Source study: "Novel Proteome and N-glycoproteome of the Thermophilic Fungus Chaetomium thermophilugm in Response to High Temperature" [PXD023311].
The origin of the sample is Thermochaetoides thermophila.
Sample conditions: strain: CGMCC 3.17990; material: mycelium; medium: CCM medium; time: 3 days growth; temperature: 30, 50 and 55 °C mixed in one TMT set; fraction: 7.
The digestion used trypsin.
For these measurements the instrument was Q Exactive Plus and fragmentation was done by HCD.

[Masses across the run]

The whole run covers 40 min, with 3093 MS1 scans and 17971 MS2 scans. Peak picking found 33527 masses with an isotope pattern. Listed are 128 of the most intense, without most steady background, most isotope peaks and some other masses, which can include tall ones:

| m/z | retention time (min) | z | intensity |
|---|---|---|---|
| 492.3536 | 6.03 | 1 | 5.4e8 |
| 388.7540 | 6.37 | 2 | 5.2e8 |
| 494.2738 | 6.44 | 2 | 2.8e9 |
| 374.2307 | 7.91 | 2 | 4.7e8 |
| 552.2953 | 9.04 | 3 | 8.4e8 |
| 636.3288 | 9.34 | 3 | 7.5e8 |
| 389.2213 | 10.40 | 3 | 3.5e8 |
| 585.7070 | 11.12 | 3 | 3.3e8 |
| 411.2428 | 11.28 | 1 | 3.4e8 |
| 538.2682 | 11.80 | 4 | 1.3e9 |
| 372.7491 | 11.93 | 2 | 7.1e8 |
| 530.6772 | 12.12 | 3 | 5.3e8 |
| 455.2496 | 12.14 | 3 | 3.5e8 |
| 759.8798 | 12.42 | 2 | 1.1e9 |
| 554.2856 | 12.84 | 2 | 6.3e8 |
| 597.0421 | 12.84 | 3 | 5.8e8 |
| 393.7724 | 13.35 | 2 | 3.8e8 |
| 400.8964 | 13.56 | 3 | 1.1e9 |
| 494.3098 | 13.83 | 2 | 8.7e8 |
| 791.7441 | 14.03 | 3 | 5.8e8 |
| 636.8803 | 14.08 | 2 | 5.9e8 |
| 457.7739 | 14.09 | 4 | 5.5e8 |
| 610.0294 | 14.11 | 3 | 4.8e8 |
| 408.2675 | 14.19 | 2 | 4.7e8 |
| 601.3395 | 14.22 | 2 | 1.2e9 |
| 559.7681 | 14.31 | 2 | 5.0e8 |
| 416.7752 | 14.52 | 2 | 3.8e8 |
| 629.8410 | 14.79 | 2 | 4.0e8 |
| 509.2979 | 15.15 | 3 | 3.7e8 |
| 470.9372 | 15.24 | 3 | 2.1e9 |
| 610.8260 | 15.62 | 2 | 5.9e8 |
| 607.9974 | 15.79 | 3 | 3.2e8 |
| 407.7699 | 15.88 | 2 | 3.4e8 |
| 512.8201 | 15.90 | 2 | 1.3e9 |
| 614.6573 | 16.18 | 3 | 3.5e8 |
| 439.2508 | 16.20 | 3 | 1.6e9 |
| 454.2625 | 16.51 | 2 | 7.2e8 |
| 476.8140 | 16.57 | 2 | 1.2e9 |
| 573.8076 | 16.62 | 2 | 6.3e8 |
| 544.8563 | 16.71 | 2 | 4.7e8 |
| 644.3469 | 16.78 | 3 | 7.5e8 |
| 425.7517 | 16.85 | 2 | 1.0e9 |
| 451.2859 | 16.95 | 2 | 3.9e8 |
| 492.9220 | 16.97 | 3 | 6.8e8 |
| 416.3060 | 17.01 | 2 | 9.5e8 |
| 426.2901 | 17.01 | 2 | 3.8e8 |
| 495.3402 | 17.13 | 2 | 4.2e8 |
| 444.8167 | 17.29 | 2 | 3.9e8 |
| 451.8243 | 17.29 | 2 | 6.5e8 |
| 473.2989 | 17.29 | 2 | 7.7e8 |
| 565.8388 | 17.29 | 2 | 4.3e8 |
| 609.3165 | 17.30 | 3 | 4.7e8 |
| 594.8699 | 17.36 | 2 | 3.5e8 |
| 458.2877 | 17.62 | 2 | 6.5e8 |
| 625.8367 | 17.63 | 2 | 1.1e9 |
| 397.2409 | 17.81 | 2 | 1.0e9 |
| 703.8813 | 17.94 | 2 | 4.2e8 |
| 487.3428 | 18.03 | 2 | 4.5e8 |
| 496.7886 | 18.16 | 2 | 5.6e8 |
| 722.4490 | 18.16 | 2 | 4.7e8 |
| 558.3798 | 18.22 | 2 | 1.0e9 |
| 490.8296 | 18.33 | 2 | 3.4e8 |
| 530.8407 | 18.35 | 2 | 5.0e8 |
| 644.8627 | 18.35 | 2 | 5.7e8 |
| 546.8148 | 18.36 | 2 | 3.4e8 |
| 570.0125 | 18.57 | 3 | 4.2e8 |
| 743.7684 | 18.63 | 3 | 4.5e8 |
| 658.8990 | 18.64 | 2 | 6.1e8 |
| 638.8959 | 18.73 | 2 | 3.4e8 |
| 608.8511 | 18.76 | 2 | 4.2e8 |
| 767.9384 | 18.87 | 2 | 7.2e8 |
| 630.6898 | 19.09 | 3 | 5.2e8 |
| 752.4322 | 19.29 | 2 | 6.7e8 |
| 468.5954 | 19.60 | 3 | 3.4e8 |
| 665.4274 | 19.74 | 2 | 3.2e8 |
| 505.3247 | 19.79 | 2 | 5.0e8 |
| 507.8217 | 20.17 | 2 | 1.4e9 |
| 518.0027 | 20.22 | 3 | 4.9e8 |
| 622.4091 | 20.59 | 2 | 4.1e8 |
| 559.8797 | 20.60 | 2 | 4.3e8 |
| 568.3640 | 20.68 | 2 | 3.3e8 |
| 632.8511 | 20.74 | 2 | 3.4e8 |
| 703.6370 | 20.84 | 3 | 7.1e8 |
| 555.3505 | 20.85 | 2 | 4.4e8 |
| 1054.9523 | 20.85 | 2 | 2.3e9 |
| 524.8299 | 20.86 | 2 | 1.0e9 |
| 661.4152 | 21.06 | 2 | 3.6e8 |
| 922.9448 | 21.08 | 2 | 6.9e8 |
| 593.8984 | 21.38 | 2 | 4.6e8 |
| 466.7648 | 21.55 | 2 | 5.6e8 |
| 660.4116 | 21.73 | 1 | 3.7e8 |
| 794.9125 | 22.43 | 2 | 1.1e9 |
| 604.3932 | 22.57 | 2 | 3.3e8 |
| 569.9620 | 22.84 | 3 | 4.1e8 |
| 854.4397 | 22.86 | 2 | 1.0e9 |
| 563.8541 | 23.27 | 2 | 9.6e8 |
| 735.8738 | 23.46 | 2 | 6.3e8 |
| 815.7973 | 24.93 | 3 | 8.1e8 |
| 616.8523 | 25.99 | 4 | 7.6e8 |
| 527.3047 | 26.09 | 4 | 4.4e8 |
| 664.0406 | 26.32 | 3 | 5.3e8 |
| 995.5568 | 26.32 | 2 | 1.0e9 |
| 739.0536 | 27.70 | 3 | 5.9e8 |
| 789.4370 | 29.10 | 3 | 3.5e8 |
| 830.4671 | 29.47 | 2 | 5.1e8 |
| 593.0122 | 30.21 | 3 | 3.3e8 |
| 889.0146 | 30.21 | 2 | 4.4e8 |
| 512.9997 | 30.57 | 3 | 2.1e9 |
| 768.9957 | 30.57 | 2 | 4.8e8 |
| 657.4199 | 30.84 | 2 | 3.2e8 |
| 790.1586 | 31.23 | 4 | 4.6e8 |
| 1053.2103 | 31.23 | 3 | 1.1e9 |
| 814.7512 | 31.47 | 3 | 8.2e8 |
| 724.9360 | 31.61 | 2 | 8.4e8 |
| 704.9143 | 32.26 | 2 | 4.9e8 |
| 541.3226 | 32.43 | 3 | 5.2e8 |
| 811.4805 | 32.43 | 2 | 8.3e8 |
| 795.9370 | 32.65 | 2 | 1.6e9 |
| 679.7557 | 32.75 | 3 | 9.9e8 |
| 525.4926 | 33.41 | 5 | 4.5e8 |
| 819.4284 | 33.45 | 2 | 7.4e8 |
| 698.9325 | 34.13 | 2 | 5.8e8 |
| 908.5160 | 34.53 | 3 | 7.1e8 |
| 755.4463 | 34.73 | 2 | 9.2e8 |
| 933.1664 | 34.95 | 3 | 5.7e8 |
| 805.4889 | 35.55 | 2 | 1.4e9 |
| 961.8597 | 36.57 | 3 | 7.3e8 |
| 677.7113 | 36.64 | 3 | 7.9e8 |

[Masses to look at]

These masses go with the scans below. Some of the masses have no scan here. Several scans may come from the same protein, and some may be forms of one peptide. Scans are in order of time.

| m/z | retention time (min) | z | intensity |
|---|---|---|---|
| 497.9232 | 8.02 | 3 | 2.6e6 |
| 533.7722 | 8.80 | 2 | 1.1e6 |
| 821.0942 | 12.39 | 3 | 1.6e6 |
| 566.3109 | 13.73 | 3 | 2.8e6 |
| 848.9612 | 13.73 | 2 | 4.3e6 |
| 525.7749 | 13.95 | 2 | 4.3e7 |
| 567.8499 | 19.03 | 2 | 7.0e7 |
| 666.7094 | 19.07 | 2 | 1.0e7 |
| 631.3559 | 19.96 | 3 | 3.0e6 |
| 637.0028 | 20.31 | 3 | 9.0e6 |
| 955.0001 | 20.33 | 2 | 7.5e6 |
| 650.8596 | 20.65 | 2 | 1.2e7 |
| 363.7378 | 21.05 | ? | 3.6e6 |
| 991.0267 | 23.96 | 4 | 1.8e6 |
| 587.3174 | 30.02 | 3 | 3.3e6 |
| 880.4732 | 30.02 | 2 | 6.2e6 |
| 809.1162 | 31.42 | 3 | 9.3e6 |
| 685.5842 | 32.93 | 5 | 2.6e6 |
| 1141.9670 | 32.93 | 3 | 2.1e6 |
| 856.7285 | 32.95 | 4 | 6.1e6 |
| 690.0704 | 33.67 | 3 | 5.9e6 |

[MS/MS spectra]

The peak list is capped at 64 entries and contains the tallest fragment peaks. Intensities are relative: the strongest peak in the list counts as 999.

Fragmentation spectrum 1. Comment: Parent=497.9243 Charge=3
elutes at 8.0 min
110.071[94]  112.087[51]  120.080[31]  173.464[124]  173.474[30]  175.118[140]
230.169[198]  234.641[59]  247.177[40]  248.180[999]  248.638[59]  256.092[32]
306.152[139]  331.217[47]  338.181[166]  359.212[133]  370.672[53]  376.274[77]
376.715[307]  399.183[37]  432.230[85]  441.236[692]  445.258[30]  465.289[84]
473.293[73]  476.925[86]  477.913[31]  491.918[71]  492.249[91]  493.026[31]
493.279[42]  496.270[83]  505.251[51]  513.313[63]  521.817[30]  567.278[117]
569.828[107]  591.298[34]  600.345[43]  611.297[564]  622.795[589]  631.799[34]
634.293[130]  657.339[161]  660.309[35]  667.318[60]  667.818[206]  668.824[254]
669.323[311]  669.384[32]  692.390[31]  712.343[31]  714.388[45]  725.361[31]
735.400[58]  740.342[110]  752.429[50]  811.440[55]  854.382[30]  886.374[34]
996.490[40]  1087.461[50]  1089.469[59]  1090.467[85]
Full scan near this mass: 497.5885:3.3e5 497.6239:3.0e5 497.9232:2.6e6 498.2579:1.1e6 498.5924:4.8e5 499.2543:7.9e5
Top candidate: [+229.1629]-EHDEH[+57.0215]LRNR (fair)
Source protein: Uncharacterized protein (CTHT_0054260, G0SBP0, Chaetomium thermophilum), if the peptide is right
Matched peaks: immonium H at 110.07, immonium R-NH3 at 112.09, y1 at 175.12, cleaved tag at 230.17, b2^2 at 248.64, b3^2 at 306.15, a1 at 331.22, b1 at 359.21, b4^2 at 370.67, y5^2 at 376.72, y6-H2O^2 at 432.23, y6^2 at 441.24, y3 at 445.26, parent-H2O^3 at 491.92, parent-NH3^3 at 492.25, b2 at 496.27, y8^2 at 567.28, b3 at 611.30, a4 at 712.34, y5-NH3 at 735.40, b4 at 740.34, y5 at 752.43, y7 at 996.49

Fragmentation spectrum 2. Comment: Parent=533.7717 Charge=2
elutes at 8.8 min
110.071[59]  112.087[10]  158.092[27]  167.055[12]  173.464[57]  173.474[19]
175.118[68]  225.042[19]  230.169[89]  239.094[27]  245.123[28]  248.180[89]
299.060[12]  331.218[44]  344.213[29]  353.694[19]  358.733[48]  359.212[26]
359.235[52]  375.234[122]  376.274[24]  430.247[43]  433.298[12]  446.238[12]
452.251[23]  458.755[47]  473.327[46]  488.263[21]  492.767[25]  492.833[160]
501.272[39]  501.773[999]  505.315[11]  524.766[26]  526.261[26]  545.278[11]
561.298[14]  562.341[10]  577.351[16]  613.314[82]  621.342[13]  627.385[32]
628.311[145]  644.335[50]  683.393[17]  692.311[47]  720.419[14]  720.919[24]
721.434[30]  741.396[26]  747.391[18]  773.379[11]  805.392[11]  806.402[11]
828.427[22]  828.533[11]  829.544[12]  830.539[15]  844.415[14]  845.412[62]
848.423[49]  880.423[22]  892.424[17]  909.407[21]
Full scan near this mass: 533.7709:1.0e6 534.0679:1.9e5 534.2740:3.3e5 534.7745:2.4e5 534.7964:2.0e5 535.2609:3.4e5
Top candidate: [+229.1629]-EM[+15.9949]ADLSR (good)
Source protein: Putative acetoacetyl-CoA protein (CTHT_0029310, G0S843, Chaetomium thermophilum)
Matched peaks: immonium R-NH3 at 112.09, y1-NH3 at 158.09, y1 at 175.12, cleaved tag at 230.17, y2-NH3 at 245.12, a1 at 331.22, b1 at 359.21, y3 at 375.23, parent-CH4SO^2 at 501.77, parent-H2O^2 at 524.77, y5 at 561.30, b4-CH4SO at 628.31, y6-CH4SO at 644.34, b4 at 692.31, b5-CH4SO at 741.40, b5 at 805.39, b5 iso1 at 806.40, b6-CH4SO at 828.43, b6 at 892.42

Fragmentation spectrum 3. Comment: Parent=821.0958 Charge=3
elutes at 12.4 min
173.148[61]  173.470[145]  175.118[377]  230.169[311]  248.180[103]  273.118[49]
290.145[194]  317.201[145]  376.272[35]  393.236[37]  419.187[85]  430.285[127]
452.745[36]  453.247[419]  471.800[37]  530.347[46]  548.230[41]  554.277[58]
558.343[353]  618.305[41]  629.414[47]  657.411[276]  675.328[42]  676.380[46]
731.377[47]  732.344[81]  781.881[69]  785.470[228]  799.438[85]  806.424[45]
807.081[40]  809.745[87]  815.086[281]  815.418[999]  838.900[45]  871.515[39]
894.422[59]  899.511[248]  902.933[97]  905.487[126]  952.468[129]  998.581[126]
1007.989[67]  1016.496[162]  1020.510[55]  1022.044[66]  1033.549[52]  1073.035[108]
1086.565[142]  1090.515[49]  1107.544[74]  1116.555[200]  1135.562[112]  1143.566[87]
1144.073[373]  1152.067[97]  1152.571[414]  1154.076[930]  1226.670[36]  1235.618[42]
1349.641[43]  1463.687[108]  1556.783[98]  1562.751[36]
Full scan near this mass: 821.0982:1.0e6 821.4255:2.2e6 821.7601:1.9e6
Top candidate: [+229.1629]-SLQVQNVNNQSDK[+229.1629]EEDR (firm)
Source protein: Zinc finger domain-containing protein (CTHT_0036810, G0S7M0, Chaetomium thermophilum)
Matched peaks: y1 at 175.12, cleaved tag at 230.17, y2-NH3 at 273.12, y2 at 290.15, b1 at 317.20, y3 at 419.19, b2 at 430.29, y5^2 at 453.25, a3 at 530.35, y4 at 548.23, y7^2 at 554.28, b3 at 558.34, y8^2 at 618.31, a4 at 629.41, b4 at 657.41, y9^2 at 675.33, int. DK[+229.1629]EE at 731.38, y10^2 at 732.34, y11^2 at 781.88, b5 at 785.47, parent-H2O^3 at 815.09, parent-NH3^3 at 815.42, y12^2 at 838.90, a6 at 871.52, y13-NH3^2 at 894.42, b6 at 899.51, y13^2 at 902.93, y5 at 905.49, y14^2 at 952.47, b7 at 998.58, y15-NH3^2 at 1007.99, y15^2 at 1016.50, y6 at 1020.51, b14^2 at 1022.04, y16^2 at 1073.04, b15^2 at 1086.57, y7-NH3 at 1090.52, y7 at 1107.54, b16-NH3^2 at 1135.56, b16^2 at 1144.07, b9 at 1226.67, y9 at 1349.64, y10 at 1463.69, b12 at 1556.78, y11 at 1562.75

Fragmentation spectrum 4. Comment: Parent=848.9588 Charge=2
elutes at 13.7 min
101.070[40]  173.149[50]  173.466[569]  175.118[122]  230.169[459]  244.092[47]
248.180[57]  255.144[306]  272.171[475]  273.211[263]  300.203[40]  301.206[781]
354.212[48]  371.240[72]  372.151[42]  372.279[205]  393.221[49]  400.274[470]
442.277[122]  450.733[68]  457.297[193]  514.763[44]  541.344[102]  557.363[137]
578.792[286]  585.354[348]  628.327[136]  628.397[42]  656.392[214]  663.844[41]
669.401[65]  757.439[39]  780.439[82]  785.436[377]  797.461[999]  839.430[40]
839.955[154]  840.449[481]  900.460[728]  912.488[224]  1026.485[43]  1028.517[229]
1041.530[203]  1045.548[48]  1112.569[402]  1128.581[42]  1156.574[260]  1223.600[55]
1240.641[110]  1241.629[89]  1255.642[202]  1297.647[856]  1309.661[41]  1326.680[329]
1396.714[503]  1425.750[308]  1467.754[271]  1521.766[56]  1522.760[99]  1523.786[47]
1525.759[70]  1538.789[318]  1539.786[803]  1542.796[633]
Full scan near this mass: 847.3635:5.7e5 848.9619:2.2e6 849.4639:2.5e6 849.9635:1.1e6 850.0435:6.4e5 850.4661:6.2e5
Top candidate: [+229.1629]-AVGQAEDQQVAVPR (firm)
Source protein: Putative acetoacetyl-CoA protein (CTHT_0029310, G0S843, Chaetomium thermophilum)
Matched peaks: immonium Q at 101.07, y1 at 175.12, cleaved tag at 230.17, int. DQ at 244.09, y2-NH3 at 255.14, y2 at 272.17, a1 at 273.21, b1 at 301.21, y3-NH3 at 354.21, y3 at 371.24, int. DQQ at 372.15, a2 at 372.28, b2 at 400.27, y4 at 442.28, b3 at 457.30, y5 at 541.34, a4 at 557.36, b4 at 585.35, a5 at 628.40, b5 at 656.39, y6 at 669.40, a6 at 757.44, y7-NH3 at 780.44, b6 at 785.44, y7 at 797.46, parent-H2O^2 at 839.96, parent-NH3^2 at 840.45, b7 at 900.46, y8 at 912.49, b8 at 1028.52, y9 at 1041.53, y10 at 1112.57, a9 at 1128.58, b9 at 1156.57, y11-NH3 at 1223.60, b10 at 1255.64, y12 at 1297.65, b11-NH3 at 1309.66, b11 at 1326.68, y13 at 1396.71, b12 at 1425.75

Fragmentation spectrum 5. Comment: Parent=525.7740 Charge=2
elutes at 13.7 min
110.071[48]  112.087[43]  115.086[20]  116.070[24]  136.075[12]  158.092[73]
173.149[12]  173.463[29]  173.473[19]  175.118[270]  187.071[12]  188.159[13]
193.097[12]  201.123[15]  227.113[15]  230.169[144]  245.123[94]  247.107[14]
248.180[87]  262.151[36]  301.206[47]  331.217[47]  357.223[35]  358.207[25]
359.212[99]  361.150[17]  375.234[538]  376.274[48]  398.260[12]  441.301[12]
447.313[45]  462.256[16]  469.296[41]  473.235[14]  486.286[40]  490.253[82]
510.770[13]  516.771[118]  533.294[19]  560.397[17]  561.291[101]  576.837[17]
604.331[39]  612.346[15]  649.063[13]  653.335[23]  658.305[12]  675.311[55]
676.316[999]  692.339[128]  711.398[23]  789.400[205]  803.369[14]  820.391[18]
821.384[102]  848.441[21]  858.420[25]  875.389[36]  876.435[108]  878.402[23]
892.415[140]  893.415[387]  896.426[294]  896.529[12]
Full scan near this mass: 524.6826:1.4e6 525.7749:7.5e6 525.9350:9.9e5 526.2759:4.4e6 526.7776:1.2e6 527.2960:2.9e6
Relative to scan 2, the neutral mass is about 16.00 Da lighter. Recurring here: scan 2's b1, y1 and y3. Moved by the same mass: that scan's b4 to 676.32, b5 to 789.40, b6 to 876.44.
Top candidate: [+229.1629]-EMADLSR (firm)
Source protein: Putative acetoacetyl-CoA protein (CTHT_0029310, G0S843, Chaetomium thermophilum)
Matched peaks: immonium R-NH3 at 112.09, y1-NH3 at 158.09, y1 at 175.12, int. AD at 187.07, int. LS at 201.12, cleaved tag at 230.17, y2-NH3 at 245.12, y2 at 262.15, a1 at 331.22, y3-H2O at 357.22, y3-NH3 at 358.21, b1 at 359.21, y3 at 375.23, a2 at 462.26, y4-NH3 at 473.24, b2 at 490.25, parent-H2O^2 at 516.77, a3 at 533.29, b3 at 561.29, b4-H2O at 658.31, y6-NH3 at 675.31, b4 at 676.32, y6 at 692.34, b5 at 789.40, a6 at 848.44, b6-H2O at 858.42, b6 at 876.44

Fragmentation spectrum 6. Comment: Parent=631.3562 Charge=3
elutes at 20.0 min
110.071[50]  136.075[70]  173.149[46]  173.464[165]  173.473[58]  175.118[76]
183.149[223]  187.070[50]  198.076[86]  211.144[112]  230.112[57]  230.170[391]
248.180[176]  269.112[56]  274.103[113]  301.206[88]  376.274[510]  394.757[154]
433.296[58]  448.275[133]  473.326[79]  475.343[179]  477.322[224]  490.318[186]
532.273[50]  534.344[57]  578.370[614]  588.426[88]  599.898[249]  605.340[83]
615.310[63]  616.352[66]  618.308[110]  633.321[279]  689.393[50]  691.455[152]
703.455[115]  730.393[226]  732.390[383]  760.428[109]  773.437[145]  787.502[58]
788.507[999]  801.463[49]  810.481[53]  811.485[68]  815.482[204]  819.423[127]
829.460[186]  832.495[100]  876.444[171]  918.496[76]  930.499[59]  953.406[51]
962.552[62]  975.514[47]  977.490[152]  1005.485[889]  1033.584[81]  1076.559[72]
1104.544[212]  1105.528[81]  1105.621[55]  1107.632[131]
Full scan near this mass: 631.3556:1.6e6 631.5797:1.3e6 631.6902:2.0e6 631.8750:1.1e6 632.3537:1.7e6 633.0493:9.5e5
Top candidate: [+229.1629]-GMNTVSGEVPITTK[+229.1629] (firm)
Source protein: tRNA-dihydrouridine(47) synthase [NAD(P)(+)] (CTHT_0058200, G0SCR9, Chaetomium thermophilum)
Matched peaks: int. PI-CO at 183.15, int. GE at 187.07, int. PI at 211.14, cleaved tag at 230.17, int. SGE at 274.10, y1 at 376.27, y5^2 at 394.76, y2 at 477.32, b3 at 532.27, y3 at 578.37, b4-H2O at 615.31, b4 at 633.32, y4 at 691.46, b5 at 732.39, y5 at 788.51, b6 at 819.42, b7 at 876.44, a8 at 977.49, b8 at 1005.49, a9 at 1076.56, b9 at 1104.54

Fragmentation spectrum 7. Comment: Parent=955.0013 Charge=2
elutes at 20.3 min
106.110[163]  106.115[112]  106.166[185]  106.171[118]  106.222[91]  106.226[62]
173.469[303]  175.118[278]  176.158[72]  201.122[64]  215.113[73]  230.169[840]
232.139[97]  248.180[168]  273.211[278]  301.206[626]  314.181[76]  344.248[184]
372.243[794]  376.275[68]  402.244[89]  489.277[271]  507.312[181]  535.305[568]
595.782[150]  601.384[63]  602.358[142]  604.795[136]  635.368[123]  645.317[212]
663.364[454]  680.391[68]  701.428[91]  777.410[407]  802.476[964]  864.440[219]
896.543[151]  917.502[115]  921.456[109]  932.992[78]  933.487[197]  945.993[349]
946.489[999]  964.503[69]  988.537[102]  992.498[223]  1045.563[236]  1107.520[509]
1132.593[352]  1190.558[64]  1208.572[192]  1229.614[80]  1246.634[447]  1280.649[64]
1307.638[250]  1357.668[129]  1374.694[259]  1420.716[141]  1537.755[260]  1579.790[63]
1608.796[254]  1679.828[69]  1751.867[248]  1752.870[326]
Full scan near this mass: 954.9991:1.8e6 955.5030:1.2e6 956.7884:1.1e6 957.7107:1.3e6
Top candidate: [+229.1629]-AAYQNSGADTVISAVGR (firm)
Source protein: Reductase-like protein (CTHT_0041900, G0SAD6, Chaetomium thermophilum)
Matched peaks: y1 at 175.12, int. TV at 201.12, y2-NH3 at 215.11, cleaved tag at 230.17, y2 at 232.14, a1 at 273.21, b1 at 301.21, y3-NH3 at 314.18, a2 at 344.25, b2 at 372.24, y4 at 402.24, y5 at 489.28, a3 at 507.31, b3 at 535.31, y6 at 602.36, a4 at 635.37, b4 at 663.36, y7 at 701.43, b5 at 777.41, y8 at 802.48, b6 at 864.44, y9 at 917.50, b7 at 921.46, parent-H2O^2 at 945.99, parent-NH3^2 at 946.49, a8 at 964.50, y10 at 988.54, b8 at 992.50, y11 at 1045.56, b9 at 1107.52, y12 at 1132.59, b10-H2O at 1190.56, b10 at 1208.57, y13-NH3 at 1229.61, y13 at 1246.63, b11 at 1307.64, y14-NH3 at 1357.67, y14 at 1374.69, b12 at 1420.72, y15 at 1537.76, y16 at 1608.80

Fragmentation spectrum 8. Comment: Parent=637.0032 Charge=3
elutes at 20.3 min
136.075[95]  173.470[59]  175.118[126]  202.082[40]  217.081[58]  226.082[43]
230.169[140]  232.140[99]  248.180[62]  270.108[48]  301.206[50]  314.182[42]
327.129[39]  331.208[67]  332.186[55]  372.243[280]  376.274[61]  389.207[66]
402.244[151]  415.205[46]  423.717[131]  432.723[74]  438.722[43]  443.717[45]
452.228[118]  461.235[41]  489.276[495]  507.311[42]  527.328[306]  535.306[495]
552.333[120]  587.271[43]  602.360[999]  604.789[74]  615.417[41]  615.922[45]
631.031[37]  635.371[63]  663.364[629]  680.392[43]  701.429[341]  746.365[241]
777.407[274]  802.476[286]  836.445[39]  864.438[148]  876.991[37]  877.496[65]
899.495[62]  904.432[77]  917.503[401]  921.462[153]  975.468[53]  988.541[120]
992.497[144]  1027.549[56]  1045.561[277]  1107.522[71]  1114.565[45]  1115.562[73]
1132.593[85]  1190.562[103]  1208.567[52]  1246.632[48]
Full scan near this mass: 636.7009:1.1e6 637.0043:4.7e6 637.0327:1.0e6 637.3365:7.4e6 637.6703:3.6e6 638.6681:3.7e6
The same neutral mass as scan 7, in a different charge state and at about the same time. Shared peaks include that scan's y6, y7, y8, y9, y10, y11, y12 and y13.
Top candidate: [+229.1629]-AAYQNSGADTVISAVGR (firm)
Source protein: Reductase-like protein (CTHT_0041900, G0SAD6, Chaetomium thermophilum)
Matched peaks: immonium Y at 136.08, y1 at 175.12, int. NS at 202.08, int. DT at 217.08, cleaved tag at 230.17, y2 at 232.14, b1 at 301.21, y3-NH3 at 314.18, y3 at 331.21, b2 at 372.24, y4 at 402.24, y5 at 489.28, a3 at 507.31, b3 at 535.31, y6 at 602.36, a4 at 635.37, b4 at 663.36, y7 at 701.43, b5 at 777.41, y8 at 802.48, a6 at 836.45, b6 at 864.44, y9-H2O at 899.50, b7-NH3 at 904.43, y9 at 917.50, b7 at 921.46, b8-NH3 at 975.47, y10 at 988.54, b8 at 992.50, y11-H2O at 1027.55, y11 at 1045.56, b9 at 1107.52, y12-NH3 at 1115.56, y12 at 1132.59, b10-H2O at 1190.56, b10 at 1208.57, y13 at 1246.63

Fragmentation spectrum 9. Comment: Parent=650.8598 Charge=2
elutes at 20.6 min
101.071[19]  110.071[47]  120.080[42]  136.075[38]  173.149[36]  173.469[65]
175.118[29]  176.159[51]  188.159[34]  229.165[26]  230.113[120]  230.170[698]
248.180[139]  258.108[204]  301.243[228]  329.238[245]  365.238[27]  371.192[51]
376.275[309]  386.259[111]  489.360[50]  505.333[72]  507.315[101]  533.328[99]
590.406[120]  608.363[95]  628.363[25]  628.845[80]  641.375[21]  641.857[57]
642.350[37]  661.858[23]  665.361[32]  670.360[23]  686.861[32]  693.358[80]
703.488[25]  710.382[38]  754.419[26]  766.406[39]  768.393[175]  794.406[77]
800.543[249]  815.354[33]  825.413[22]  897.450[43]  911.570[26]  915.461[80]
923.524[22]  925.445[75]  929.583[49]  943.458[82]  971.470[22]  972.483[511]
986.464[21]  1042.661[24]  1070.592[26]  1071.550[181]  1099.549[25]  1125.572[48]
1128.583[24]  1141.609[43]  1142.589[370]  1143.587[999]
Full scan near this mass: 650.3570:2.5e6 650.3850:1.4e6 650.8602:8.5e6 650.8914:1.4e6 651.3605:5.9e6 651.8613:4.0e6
Top candidate: [+229.1629]-VGFC[+57.0215]TMK[+229.1629] (firm)
Source protein: Reductase-like protein (CTHT_0041900, G0SAD6, Chaetomium thermophilum)
Matched peaks: immonium F at 120.08, cleaved tag at 230.17, a1 at 301.24, b1 at 329.24, y1 at 376.28, b2 at 386.26, a3 at 505.33, y2 at 507.32, b3 at 533.33, y3 at 608.36, parent-H2O^2 at 641.86, parent-NH3^2 at 642.35, a4 at 665.36, b4 at 693.36, a5 at 766.41, y4 at 768.39, b5 at 794.41, y5-H2O at 897.45, y5 at 915.46, b6 at 925.45, y6 at 972.48

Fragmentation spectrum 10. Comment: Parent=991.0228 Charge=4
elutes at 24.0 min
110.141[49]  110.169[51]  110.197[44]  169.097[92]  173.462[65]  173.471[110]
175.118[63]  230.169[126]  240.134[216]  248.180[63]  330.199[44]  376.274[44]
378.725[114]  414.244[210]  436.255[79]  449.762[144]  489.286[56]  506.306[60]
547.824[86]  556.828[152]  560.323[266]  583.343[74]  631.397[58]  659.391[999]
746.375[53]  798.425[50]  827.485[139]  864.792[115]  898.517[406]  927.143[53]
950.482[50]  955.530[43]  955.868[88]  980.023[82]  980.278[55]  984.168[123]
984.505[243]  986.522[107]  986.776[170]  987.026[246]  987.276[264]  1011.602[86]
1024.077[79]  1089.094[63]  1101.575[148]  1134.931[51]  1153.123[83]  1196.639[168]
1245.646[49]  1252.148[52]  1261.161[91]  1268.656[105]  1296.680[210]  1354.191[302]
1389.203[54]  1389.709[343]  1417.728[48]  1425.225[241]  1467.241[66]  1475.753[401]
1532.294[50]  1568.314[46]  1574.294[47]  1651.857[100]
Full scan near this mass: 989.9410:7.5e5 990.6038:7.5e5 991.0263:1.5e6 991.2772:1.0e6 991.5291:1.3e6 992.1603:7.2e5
Top candidate: [+229.1629]-TSAAVPAAITAADAESEETK[+229.1629]EK[+229.1629]ENITEQAAAR (firm)
Source protein: Uncharacterized protein (CTHT_0054260, G0SBP0, Chaetomium thermophilum)
Matched peaks: int. PA at 169.10, y1 at 175.12, cleaved tag at 230.17, int. PAA at 240.13, b3 at 489.29, b4 at 560.32, a5 at 631.40, b5 at 659.39, y7 at 746.38, b7 at 827.49, y19^3 at 864.79, b8 at 898.52, y22^3 at 950.48, y23^3 at 984.17, y23^3 iso1 at 984.51, parent-H2O^4 at 986.52, parent-NH3^4 at 986.78, parent-NH3^4 iso1 at 987.03, parent-NH3^4 iso2 at 987.28, b9 at 1011.60, y14^2 at 1024.08, y27^3 at 1101.58, y16^2 at 1153.12, y17^2 at 1196.64, y18-H2O^2 at 1252.15, y18^2 at 1261.16, y19^2 at 1296.68, y20^2 at 1354.19, y21^2 at 1389.71, y22^2 at 1425.23, y23-NH3^2 at 1467.24, y23^2 at 1475.75, y24^2 at 1532.29, y27^2 at 1651.86

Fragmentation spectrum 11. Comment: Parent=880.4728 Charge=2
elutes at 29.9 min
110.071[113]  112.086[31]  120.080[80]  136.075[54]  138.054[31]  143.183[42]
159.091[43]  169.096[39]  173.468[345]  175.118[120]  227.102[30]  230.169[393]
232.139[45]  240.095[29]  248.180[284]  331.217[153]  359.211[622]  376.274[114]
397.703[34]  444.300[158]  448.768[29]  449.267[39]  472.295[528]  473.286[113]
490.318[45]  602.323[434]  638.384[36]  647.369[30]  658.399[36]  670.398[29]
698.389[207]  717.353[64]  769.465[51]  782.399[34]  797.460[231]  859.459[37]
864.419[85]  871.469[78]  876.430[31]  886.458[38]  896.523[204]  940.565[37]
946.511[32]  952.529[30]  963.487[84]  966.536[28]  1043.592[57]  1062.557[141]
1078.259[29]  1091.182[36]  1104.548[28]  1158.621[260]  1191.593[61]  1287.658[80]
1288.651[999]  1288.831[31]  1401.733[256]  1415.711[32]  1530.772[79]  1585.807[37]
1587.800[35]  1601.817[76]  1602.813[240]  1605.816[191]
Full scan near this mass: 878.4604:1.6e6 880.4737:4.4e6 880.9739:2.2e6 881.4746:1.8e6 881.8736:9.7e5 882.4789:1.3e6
Top candidate: [+229.1629]-ELPEVVFDEQLGR (firm)
Source protein: tRNA (guanine(26)-N(2))-dimethyltransferase (CTHT_0038300, G0S8J4, Chaetomium thermophilum)
Matched peaks: immonium R-NH3 at 112.09, immonium F at 120.08, y1 at 175.12, int. PE at 227.10, cleaved tag at 230.17, y2 at 232.14, a1 at 331.22, b1 at 359.21, a2 at 444.30, b2 at 472.30, y4 at 473.29, y5 at 602.32, a4 at 670.40, b4 at 698.39, y6 at 717.35, a5 at 769.47, b5 at 797.46, y7 at 864.42, parent-H2O^2 at 871.47, b6 at 896.52, y8 at 963.49, b7 at 1043.59, y9 at 1062.56, b8 at 1158.62, y10 at 1191.59, b9 at 1287.66, y11 at 1288.65, y12 at 1401.73, b10 at 1415.71, b12 at 1585.81

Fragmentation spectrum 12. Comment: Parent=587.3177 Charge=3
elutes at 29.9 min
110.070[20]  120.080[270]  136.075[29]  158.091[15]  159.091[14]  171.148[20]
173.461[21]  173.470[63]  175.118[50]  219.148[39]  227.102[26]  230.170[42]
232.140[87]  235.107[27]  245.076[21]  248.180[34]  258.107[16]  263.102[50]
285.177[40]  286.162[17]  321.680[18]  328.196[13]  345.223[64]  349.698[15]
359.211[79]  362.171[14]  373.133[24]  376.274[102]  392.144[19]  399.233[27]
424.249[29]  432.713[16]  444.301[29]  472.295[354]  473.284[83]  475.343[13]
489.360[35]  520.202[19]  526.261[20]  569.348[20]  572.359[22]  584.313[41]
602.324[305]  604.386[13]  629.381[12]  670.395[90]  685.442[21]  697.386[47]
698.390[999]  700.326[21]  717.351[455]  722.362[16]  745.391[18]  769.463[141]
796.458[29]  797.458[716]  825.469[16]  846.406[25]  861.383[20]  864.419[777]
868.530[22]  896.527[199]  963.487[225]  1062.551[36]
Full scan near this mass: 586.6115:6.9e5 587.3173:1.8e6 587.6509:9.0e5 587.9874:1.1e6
The same neutral mass as scan 11, at another charge and at about the same time. Shared peaks include scan 11's y1, y2, y4, y5, y6, y7, y8 and y9.
Top candidate: [+229.1629]-ELPEVVFDEQLGR (firm)
Source protein: tRNA (guanine(26)-N(2))-dimethyltransferase (CTHT_0038300, G0S8J4, Chaetomium thermophilum)
Matched peaks: immonium F at 120.08, y1-NH3 at 158.09, y1 at 175.12, int. PE at 227.10, cleaved tag at 230.17, y2 at 232.14, int. FD-CO at 235.11, int. DE at 245.08, int. EQ at 258.11, int. FD at 263.10, y3-NH3 at 328.20, y3 at 345.22, b1 at 359.21, int. VFD at 362.17, int. DEQ at 373.13, int. FDE at 392.14, y7^2 at 432.71, a2 at 444.30, b2 at 472.30, y4 at 473.28, int. FDEQ at 520.20, b3 at 569.35, y5-H2O at 584.31, y5 at 602.32, a4 at 670.40, b4 at 698.39, y6-NH3 at 700.33, y6 at 717.35, a5 at 769.46, b5 at 797.46, y7-H2O at 846.41, y7 at 864.42, a6 at 868.53, b6 at 896.53, y8 at 963.49, y9 at 1062.55

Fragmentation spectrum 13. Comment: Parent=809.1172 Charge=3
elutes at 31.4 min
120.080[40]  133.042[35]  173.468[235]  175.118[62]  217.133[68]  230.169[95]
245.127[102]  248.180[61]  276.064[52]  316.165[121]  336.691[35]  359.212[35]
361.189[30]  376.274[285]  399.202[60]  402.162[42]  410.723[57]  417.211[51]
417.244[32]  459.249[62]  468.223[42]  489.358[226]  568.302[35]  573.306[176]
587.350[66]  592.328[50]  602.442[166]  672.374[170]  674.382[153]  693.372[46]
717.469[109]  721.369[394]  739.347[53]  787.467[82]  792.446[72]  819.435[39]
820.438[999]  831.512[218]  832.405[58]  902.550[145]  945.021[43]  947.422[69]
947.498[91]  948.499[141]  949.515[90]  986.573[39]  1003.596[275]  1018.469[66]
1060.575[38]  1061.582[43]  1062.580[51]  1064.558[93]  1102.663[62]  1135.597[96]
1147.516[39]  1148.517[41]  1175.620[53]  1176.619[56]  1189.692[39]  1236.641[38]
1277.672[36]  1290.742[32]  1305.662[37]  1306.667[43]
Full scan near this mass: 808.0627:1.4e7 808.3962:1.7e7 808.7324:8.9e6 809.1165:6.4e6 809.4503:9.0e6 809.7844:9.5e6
Top candidate: [+229.1629]-YAQEVPFATSVTANDLLK[+229.1629] (firm)
Source protein: tRNA (guanine(26)-N(2))-dimethyltransferase (CTHT_0038300, G0S8J4, Chaetomium thermophilum)
Matched peaks: immonium F at 120.08, int. PF-CO at 217.13, cleaved tag at 230.17, int. PF at 245.13, int. PFA at 316.17, y1 at 376.27, int. TAND at 402.16, int. PFAT at 417.21, y2 at 489.36, b3 at 592.33, y3 at 602.44, a4 at 693.37, y4 at 717.47, b4 at 721.37, a5 at 792.45, b5 at 820.44, y5 at 831.51, y6 at 902.55, y7-NH3 at 986.57, y7 at 1003.60, b7 at 1064.56, y8 at 1102.66, b8 at 1135.60, y9 at 1189.69, b9 at 1236.64, y10 at 1290.74, b10-H2O at 1305.66, b10-H2O iso1 at 1306.67

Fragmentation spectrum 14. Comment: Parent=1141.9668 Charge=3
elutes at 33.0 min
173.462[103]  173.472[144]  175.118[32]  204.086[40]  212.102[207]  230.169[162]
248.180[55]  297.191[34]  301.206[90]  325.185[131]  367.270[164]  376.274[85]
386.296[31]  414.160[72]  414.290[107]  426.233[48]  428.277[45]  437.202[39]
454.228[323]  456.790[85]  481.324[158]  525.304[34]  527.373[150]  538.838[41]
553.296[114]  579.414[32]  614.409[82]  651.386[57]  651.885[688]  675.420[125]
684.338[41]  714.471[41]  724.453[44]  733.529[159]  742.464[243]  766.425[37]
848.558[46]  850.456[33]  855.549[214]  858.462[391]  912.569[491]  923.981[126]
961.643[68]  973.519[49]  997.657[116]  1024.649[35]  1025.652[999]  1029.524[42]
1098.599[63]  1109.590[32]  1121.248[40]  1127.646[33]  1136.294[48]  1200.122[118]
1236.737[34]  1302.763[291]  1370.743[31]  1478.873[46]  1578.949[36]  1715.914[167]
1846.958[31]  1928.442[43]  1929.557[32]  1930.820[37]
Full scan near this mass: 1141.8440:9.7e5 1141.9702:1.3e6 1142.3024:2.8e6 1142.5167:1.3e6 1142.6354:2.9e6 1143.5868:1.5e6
Top candidate: [+229.1629]-ALLSQLGLPNLEVMPSNDPEDIDK[+229.1629]K[+229.1629] (firm)
Source protein: threonine--tRNA ligase (CTHT_0060580, G0SF27, Chaetomium thermophilum)
Matched peaks: int. PN at 212.10, cleaved tag at 230.17, b1 at 301.21, int. LPN at 325.19, y2^2 at 367.27, y1 at 376.27, a2 at 386.30, int. PSND at 414.16, b2 at 414.29, int. PNLE at 454.23, y4^2 at 481.32, b3 at 527.37, y5^2 at 538.84, int. PNLEV at 553.30, b4 at 614.41, y7^2 at 651.89, int. PNLEVM at 684.34, a5 at 714.47, b5-H2O at 724.45, y2 at 733.53, b5 at 742.46, y9^2 at 766.43, y3 at 848.56, b6 at 855.55, y11^2 at 858.46, b7 at 912.57, y12^2 at 923.98, y4 at 961.64, y13^2 at 973.52, a8 at 997.66, b8 at 1025.65, y14-NH3^2 at 1029.52, parent-NH3^3 at 1136.29, y17^2 at 1200.12, b10 at 1236.74, y7 at 1302.76, b12 at 1478.87, y11 at 1715.91, y12 at 1846.96

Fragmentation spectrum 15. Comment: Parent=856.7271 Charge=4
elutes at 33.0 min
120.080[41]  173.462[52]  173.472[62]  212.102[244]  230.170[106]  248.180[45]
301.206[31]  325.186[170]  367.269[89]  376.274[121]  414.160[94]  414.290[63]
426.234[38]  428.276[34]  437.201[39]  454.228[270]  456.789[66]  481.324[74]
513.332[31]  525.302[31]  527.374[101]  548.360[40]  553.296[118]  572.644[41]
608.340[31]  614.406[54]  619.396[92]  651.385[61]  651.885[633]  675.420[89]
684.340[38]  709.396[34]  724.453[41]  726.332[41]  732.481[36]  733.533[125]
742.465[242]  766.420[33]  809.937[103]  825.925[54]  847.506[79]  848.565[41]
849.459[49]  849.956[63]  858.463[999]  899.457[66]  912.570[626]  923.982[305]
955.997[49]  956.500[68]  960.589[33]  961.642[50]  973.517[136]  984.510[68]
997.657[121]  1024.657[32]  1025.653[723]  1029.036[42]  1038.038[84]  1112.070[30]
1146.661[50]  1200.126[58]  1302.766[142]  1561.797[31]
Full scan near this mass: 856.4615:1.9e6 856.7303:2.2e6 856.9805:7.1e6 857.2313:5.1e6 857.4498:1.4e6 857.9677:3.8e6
The same neutral mass as scan 14, in a different charge state and at about the same time. The peaks in common include that scan's y4^2, y7, y7^2, y9^2, y11^2, y12^2, y13^2 and y17^2.
Top candidate: [+229.1629]-ALLSQLGLPNLEVMPSNDPEDIDK[+229.1629]K[+229.1629] (firm)
Source protein: threonine--tRNA ligase (CTHT_0060580, G0SF27, Chaetomium thermophilum)
Matched peaks: int. PN at 212.10, cleaved tag at 230.17, b1 at 301.21, int. LPN at 325.19, y2^2 at 367.27, y1 at 376.27, int. PSND at 414.16, b2 at 414.29, int. PNLE at 454.23, y4^2 at 481.32, b3 at 527.37, int. PNLEV at 553.30, y11^3 at 572.64, b4 at 614.41, y7^2 at 651.89, int. PNLEVM at 684.34, y8^2 at 709.40, b5-H2O at 724.45, y2 at 733.53, b5 at 742.47, y9^2 at 766.42, y10^2 at 809.94, y3 at 848.57, y11-H2O^2 at 849.46, y11-NH3^2 at 849.96, y11^2 at 858.46, b7 at 912.57, y12^2 at 923.98, y4 at 961.64, y13^2 at 973.52, a8 at 997.66, b8 at 1025.65, y14-H2O^2 at 1029.04, y14^2 at 1038.04, y17^2 at 1200.13, y7 at 1302.77

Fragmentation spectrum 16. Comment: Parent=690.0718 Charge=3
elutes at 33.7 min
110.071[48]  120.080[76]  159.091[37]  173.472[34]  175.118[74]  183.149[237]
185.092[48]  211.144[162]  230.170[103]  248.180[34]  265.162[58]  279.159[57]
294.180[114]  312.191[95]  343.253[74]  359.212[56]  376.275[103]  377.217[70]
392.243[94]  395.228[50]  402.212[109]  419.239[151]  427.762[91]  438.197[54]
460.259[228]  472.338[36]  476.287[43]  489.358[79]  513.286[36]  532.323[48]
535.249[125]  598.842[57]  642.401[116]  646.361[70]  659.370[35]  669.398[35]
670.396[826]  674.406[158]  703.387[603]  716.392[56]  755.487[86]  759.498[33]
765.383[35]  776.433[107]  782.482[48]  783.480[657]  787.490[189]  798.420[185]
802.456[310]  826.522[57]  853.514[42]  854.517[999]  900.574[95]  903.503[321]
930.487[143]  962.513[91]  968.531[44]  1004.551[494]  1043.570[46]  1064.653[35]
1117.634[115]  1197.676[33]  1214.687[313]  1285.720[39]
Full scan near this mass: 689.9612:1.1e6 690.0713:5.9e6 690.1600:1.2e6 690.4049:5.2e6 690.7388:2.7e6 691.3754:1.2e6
Top candidate: [+229.1629]-ETPILAPLTTVGNLPFR (firm)
Source protein: tRNA-dihydrouridine(47) synthase [NAD(P)(+)] (CTHT_0058200, G0SCR9, Chaetomium thermophilum)
Matched peaks: immonium F at 120.08, y1 at 175.12, int. PI-CO at 183.15, int. PI at 211.14, cleaved tag at 230.17, int. TPI-H2O at 294.18, int. TPI at 312.19, b1 at 359.21, y3-NH3 at 402.21, y3 at 419.24, b2 at 460.26, y4 at 532.32, y11-H2O^2 at 598.84, a4 at 642.40, y5 at 646.36, b4 at 670.40, y6 at 703.39, a5 at 755.49, b5 at 783.48, y7 at 802.46, a6 at 826.52, b6 at 854.52, y8 at 903.50, y9 at 1004.55, b8 at 1064.65, y10 at 1117.63, y11 at 1214.69, y12 at 1285.72

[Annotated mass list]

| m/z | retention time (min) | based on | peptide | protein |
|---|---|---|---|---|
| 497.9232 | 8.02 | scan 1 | [+229.1629]-EHDEH[+57.0215]LRNR (uncertain) | Uncharacterized protein (G0SBP0), if the peptide is right |
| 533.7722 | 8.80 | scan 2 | [+229.1629]-EM[+15.9949]ADLSR | Putative acetoacetyl-CoA protein (G0S843) |
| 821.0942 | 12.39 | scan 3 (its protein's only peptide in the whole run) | [+229.1629]-SLQVQNVNNQSDK[+229.1629]EEDR | Zinc finger domain-containing protein (G0S7M0) (rests on one peptide) |
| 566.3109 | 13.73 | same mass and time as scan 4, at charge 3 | [+229.1629]-AVGQAEDQQVAVPR | Putative acetoacetyl-CoA protein (G0S843) |
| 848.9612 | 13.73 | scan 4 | [+229.1629]-AVGQAEDQQVAVPR | Putative acetoacetyl-CoA protein (G0S843) |
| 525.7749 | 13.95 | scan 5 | [+229.1629]-EMADLSR | Putative acetoacetyl-CoA protein (G0S843) |
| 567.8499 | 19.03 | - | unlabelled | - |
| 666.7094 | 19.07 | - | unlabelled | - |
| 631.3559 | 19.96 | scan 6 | [+229.1629]-GMNTVSGEVPITTK[+229.1629] | tRNA-dihydrouridine(47) synthase [NAD(P)(+)] (G0SCR9) |
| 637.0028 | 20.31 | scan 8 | [+229.1629]-AAYQNSGADTVISAVGR | Reductase-like protein (G0SAD6) |
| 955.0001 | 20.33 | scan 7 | [+229.1629]-AAYQNSGADTVISAVGR | Reductase-like protein (G0SAD6) |
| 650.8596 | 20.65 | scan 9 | [+229.1629]-VGFC[+57.0215]TMK[+229.1629] | Reductase-like protein (G0SAD6) |
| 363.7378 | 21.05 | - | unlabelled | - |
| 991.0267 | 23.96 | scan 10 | [+229.1629]-TSAAVPAAITAADAESEETK[+229.1629]EK[+229.1629]ENITEQAAAR | Uncharacterized protein (G0SBP0) |
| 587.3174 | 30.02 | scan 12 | [+229.1629]-ELPEVVFDEQLGR | tRNA (guanine(26)-N(2))-dimethyltransferase (G0S8J4) |
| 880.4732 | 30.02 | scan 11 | [+229.1629]-ELPEVVFDEQLGR | tRNA (guanine(26)-N(2))-dimethyltransferase (G0S8J4) |
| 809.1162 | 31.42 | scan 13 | [+229.1629]-YAQEVPFATSVTANDLLK[+229.1629] | tRNA (guanine(26)-N(2))-dimethyltransferase (G0S8J4) |
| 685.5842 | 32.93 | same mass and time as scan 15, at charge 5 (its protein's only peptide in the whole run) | [+229.1629]-ALLSQLGLPNLEVMPSNDPEDIDK[+229.1629]K[+229.1629] | threonine--tRNA ligase (G0SF27) (rests on one peptide) |
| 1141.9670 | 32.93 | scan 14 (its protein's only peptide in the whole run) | [+229.1629]-ALLSQLGLPNLEVMPSNDPEDIDK[+229.1629]K[+229.1629] | threonine--tRNA ligase (G0SF27) (rests on one peptide) |
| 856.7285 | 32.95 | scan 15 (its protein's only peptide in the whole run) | [+229.1629]-ALLSQLGLPNLEVMPSNDPEDIDK[+229.1629]K[+229.1629] | threonine--tRNA ligase (G0SF27) (rests on one peptide) |
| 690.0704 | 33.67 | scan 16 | [+229.1629]-ETPILAPLTTVGNLPFR | tRNA-dihydrouridine(47) synthase [NAD(P)(+)] (G0SCR9) |

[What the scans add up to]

- Scans 2, 4 and 5: 2 peptides of Putative acetoacetyl-CoA protein (CTHT_0029310, G0S843, Chaetomium thermophilum). These scans cover residues 2-15 and 412-418 of its 670 residues.
- Scans 6 and 16: 2 peptides of tRNA-dihydrouridine(47) synthase [NAD(P)(+)] (CTHT_0058200, G0SCR9, Chaetomium thermophilum). These scans cover residues 305-321 and 445-458 of its 715 residues.
- Scans 7, 8 and 9: 2 peptides of Reductase-like protein (CTHT_0041900, G0SAD6, Chaetomium thermophilum). These scans cover residues 74-90 and 194-200 of its 321 residues.
- Scans 11, 12 and 13: 2 peptides of tRNA (guanine(26)-N(2))-dimethyltransferase (CTHT_0038300, G0S8J4, Chaetomium thermophilum). These scans cover residues 196-213 and 655-667 of its 694 residues.